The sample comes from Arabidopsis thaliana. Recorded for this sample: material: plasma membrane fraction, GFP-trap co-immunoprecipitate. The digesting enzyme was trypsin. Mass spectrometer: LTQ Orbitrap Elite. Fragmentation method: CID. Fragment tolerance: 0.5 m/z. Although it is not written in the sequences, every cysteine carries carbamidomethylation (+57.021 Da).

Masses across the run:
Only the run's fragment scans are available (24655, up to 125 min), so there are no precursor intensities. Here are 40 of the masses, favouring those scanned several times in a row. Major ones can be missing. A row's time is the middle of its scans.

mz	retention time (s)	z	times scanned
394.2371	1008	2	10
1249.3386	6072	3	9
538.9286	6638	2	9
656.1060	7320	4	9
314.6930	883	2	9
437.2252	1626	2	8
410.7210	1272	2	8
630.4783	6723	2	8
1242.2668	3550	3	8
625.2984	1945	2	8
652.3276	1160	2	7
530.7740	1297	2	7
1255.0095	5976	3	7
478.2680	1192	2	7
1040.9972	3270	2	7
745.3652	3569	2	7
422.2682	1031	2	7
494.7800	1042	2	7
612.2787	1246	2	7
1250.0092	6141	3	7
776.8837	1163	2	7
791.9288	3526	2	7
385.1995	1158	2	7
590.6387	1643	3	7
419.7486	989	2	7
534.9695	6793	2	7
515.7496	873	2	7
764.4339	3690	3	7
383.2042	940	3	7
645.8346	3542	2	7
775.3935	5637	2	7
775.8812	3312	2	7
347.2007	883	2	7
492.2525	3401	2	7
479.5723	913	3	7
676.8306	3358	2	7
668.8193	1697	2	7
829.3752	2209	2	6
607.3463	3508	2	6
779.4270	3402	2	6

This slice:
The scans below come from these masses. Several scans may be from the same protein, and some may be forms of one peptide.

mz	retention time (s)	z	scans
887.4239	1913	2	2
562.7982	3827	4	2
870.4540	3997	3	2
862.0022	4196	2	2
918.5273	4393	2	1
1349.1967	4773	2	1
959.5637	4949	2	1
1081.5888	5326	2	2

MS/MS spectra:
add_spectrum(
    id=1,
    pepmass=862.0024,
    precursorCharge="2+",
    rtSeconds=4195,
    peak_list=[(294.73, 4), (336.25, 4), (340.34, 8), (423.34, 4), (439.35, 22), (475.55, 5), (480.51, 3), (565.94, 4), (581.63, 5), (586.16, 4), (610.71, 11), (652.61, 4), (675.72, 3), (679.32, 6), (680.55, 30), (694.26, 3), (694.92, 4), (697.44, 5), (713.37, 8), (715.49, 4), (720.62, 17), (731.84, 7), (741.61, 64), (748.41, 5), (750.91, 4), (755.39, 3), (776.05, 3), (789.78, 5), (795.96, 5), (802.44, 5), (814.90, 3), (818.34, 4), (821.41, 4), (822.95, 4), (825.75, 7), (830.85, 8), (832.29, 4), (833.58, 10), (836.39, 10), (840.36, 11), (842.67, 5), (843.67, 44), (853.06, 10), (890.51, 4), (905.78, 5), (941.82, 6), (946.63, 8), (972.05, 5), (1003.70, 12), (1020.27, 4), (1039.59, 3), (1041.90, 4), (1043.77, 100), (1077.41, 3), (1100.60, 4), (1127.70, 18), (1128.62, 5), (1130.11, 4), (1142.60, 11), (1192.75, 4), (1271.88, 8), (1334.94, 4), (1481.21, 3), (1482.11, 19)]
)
Annotation: a6 at 652.61, b6 at 680.55, y6 at 720.62, y13^2+ at 741.61, y7 at 833.58, parent-H2O^2+ at 853.06, y8 at 946.63, b9 at 1003.70, y9 at 1043.77, y11 at 1271.88, b12 at 1334.94, y13 at 1482.11
Best match: LQPIEVPIIPFSELK [99%]

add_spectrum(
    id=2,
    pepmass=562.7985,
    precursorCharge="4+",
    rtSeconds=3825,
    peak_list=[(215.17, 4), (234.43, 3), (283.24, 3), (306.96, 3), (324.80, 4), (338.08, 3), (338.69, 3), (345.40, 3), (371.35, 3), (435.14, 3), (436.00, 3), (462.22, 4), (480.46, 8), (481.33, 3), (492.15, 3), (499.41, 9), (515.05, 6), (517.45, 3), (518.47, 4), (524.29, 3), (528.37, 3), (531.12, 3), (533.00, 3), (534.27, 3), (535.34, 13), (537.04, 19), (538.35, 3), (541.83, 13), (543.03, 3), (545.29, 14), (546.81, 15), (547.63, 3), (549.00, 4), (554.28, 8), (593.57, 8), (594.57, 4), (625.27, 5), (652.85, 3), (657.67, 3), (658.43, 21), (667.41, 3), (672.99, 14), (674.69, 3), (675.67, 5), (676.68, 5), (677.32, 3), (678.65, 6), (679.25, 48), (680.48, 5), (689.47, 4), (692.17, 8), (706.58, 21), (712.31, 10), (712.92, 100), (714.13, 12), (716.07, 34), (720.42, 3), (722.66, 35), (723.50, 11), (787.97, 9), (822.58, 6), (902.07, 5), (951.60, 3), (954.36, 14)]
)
Annotation: b2 at 215.17, y4 at 462.22, y9^2+ at 537.04, y10^2+ at 593.57, y12^2+ at 722.66, y14^2+ at 822.58
Best match: ITKDM[Oxidation]AEEELIILRDEVSK [99%]

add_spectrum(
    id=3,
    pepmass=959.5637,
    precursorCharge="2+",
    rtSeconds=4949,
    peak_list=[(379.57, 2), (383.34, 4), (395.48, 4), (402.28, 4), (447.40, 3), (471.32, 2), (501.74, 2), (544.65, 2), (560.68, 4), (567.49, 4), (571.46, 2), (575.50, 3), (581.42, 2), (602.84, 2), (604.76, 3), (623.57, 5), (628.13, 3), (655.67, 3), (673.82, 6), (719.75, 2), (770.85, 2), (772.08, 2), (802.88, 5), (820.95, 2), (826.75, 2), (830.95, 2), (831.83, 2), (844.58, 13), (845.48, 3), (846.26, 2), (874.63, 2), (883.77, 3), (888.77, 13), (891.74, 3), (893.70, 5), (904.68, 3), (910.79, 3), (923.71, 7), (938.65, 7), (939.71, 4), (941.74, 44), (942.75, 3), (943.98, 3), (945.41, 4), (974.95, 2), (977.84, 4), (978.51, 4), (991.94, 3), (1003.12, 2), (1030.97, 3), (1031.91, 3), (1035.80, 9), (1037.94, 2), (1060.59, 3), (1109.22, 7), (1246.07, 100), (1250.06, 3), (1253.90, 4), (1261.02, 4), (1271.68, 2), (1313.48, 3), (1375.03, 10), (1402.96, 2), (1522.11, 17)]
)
Annotation: b4-H2O at 379.57, b5 at 544.65, y10^2+ at 623.57, b6-H2O at 655.67, b8 at 883.77, y7 at 888.77, b9 at 1030.97, y8 at 1035.80, y10 at 1246.07, y11 at 1375.03, y12 at 1522.11
Best match: LGLLFEPIFPILNLYR [90%]

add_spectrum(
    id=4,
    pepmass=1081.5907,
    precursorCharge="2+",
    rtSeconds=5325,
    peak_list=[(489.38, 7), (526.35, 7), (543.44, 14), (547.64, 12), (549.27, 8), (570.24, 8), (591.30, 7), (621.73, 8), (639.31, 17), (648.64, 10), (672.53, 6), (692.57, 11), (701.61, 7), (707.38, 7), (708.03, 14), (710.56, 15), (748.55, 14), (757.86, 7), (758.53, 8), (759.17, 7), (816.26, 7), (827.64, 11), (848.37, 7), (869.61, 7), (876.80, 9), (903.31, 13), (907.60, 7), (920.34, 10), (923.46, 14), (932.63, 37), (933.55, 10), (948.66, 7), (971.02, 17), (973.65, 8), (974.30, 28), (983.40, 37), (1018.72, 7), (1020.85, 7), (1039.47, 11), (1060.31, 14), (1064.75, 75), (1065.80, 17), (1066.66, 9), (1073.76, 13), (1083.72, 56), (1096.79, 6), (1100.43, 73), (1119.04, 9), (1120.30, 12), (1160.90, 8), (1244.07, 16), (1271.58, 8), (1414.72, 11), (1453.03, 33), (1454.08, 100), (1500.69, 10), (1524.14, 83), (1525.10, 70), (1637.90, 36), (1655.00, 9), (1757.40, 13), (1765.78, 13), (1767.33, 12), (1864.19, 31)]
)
Annotation: b5 at 526.35, b6 at 639.31, b7-H2O at 692.57, b7 at 710.56, y6 at 748.55, y8 at 948.66, y17-H2O^2+ at 973.65, b13 at 1414.72, y12 at 1453.03, y13 at 1524.14, y13 isotope at 1525.10
Best match: TPTPEIAPLFFEAVEILFK [90%]

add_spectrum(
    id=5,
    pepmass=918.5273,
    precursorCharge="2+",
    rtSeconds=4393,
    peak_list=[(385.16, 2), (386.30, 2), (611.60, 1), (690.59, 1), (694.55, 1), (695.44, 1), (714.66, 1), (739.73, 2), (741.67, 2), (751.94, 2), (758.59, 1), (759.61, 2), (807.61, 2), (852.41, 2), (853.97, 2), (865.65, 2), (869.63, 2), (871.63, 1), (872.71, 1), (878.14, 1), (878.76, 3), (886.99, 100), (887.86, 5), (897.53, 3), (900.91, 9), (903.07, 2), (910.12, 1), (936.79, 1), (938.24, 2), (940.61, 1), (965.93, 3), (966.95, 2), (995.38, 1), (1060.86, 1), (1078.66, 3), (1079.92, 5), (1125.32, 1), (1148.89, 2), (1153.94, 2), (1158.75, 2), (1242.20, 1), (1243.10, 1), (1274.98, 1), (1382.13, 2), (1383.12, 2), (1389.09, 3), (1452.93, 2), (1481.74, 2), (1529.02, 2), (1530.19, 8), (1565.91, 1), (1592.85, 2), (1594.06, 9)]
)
Annotation: b6 at 739.73, b7 at 852.41, b8 at 965.93, b8 isotope at 966.95, b9 at 1078.66, b11 at 1389.09
Best match: RIDLIQIIIYM[Oxidation]GFPK [90%]

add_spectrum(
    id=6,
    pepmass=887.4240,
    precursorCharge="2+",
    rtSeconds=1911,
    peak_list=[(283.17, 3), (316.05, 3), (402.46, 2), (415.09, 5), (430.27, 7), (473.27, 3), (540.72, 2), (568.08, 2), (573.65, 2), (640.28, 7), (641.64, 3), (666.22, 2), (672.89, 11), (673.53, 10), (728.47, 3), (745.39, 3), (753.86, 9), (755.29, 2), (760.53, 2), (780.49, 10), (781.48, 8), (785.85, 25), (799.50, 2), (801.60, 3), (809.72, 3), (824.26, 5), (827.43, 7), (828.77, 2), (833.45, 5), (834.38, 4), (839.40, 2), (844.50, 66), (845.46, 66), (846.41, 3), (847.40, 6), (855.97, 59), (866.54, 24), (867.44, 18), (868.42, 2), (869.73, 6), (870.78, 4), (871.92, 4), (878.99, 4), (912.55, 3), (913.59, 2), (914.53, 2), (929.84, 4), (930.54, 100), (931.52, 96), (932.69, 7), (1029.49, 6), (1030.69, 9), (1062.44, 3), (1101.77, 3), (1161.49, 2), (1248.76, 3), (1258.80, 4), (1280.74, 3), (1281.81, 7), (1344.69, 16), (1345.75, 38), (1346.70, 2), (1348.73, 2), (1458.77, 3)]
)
Annotation: b4 at 430.27, y12^2+ at 672.89, b7 at 745.39, y14^2+ at 785.85, b8-NH3 at 827.43, y7 at 833.45, b8 at 844.50, y8-H2O at 912.55, y8-H2O isotope at 913.59, y8 at 930.54, y9 at 1029.49, y12 at 1344.69, b13-NH3 at 1348.73
Best match: FGPQPM[Oxidation]AVPPAQQM[Oxidation]SR [90%]

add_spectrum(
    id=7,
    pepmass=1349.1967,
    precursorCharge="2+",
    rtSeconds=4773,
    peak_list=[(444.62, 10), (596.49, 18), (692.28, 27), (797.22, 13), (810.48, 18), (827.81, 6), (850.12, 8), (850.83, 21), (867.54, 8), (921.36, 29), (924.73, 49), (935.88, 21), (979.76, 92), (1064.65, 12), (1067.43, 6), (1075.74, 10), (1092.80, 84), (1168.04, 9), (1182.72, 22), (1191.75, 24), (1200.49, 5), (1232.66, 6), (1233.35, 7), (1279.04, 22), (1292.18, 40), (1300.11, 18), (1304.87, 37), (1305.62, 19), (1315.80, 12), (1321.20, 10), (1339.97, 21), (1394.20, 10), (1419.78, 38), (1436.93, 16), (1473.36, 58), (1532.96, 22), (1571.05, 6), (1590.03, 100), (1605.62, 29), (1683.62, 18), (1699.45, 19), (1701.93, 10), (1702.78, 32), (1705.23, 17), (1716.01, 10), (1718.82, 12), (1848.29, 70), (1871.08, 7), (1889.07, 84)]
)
Annotation: y6 at 692.28, y8 at 850.83, y9 at 979.76, y10-NH3 at 1075.74, y10 at 1092.80, y11 at 1191.75, y22^2+ at 1200.49, y24^2+ at 1292.18, y12 at 1304.87, y13 at 1419.78, y14 at 1532.96, y15 at 1590.03, b16-NH3 at 1701.93, y16 at 1702.78, b16 at 1718.82, b17 at 1848.29, y18-H2O at 1871.08, y18 at 1889.07
Best match: NPSNLPWGELGIDLVIEGTGVFVDR [99%]

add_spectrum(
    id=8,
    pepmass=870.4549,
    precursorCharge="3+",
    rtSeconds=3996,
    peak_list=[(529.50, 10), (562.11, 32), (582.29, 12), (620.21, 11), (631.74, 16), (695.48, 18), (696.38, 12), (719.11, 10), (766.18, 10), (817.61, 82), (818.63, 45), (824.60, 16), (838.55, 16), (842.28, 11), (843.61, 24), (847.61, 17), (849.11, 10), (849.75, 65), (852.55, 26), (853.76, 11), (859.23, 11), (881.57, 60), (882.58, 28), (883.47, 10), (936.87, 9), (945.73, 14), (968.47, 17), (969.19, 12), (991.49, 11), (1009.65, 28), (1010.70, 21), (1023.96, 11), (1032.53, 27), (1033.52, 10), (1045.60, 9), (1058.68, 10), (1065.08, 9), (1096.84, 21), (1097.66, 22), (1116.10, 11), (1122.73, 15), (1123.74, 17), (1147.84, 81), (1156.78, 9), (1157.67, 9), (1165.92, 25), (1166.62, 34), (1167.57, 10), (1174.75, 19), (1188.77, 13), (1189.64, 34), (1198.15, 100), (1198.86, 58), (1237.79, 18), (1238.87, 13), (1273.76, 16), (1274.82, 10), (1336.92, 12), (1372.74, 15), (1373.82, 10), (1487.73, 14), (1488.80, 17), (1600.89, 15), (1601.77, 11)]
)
Annotation: y9^2+ at 562.11, y4 at 582.29, y5 at 695.48, y6 at 824.60, y14^2+ at 847.61, y7 at 881.57, y7 isotope at 882.58, y8 at 1009.65, y8 isotope at 1010.70, b9 at 1045.60, y18^2+ at 1096.84, y9 at 1122.73, b10-NH3 at 1157.67, b10 at 1174.75, y10 at 1237.79, y10 isotope at 1238.87, b11 at 1273.76, b11 isotope at 1274.82, y11 at 1336.92, b12 at 1372.74, b12 isotope at 1373.82, b13 at 1487.73, b14 at 1600.89, b14 isotope at 1601.77
Best match: SKTTEQLQEEVVDLKGELFM[Oxidation]LR [99%]

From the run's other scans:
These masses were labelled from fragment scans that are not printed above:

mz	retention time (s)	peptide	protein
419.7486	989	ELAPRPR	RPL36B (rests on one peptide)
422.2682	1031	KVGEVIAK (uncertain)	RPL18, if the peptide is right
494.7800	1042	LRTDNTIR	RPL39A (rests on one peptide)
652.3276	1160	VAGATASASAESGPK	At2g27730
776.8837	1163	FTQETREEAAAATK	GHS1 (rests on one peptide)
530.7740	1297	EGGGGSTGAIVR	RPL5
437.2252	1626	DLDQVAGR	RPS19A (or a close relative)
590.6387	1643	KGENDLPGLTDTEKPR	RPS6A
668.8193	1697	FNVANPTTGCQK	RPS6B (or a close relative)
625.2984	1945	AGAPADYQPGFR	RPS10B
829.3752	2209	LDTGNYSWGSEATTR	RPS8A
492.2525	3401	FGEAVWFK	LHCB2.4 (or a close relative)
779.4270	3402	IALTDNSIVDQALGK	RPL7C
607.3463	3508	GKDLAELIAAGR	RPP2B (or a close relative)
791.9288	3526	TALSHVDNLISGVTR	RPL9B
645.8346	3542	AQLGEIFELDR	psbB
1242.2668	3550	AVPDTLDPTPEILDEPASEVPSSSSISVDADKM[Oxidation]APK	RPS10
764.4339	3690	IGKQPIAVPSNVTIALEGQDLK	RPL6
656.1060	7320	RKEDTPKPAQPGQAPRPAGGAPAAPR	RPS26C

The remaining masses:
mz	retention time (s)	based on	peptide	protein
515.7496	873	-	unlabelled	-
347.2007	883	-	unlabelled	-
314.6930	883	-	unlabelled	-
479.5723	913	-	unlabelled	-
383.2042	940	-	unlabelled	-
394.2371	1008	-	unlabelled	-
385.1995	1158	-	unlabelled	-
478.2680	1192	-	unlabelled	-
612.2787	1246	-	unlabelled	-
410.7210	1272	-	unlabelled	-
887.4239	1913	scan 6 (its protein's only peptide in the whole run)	FGPQPM[Oxidation]AVPPAQQM[Oxidation]SR	mRNA, clone: RAFL21-92-L18 (Q681W8) (rests on one peptide)
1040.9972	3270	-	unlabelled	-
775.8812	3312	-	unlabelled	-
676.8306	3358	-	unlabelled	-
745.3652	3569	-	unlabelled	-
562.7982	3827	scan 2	ITKDM[Oxidation]AEEELIILRDEVSK	RPS13
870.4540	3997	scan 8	SKTTEQLQEEVVDLKGELFM[Oxidation]LR	RPL29
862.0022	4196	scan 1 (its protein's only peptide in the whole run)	LQPIEVPIIPFSELK	At2g47060 (rests on one peptide)
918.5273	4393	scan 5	RIDLIQIIIYM[Oxidation]GFPK	rps3
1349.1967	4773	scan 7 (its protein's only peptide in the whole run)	NPSNLPWGELGIDLVIEGTGVFVDR	GAPA2 (rests on one peptide)
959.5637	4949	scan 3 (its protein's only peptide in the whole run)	LGLLFEPIFPILNLYR	TIC20-II (rests on one peptide)
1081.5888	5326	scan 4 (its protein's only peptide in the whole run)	TPTPEIAPLFFEAVEILFK	BETAC-AD (rests on one peptide)
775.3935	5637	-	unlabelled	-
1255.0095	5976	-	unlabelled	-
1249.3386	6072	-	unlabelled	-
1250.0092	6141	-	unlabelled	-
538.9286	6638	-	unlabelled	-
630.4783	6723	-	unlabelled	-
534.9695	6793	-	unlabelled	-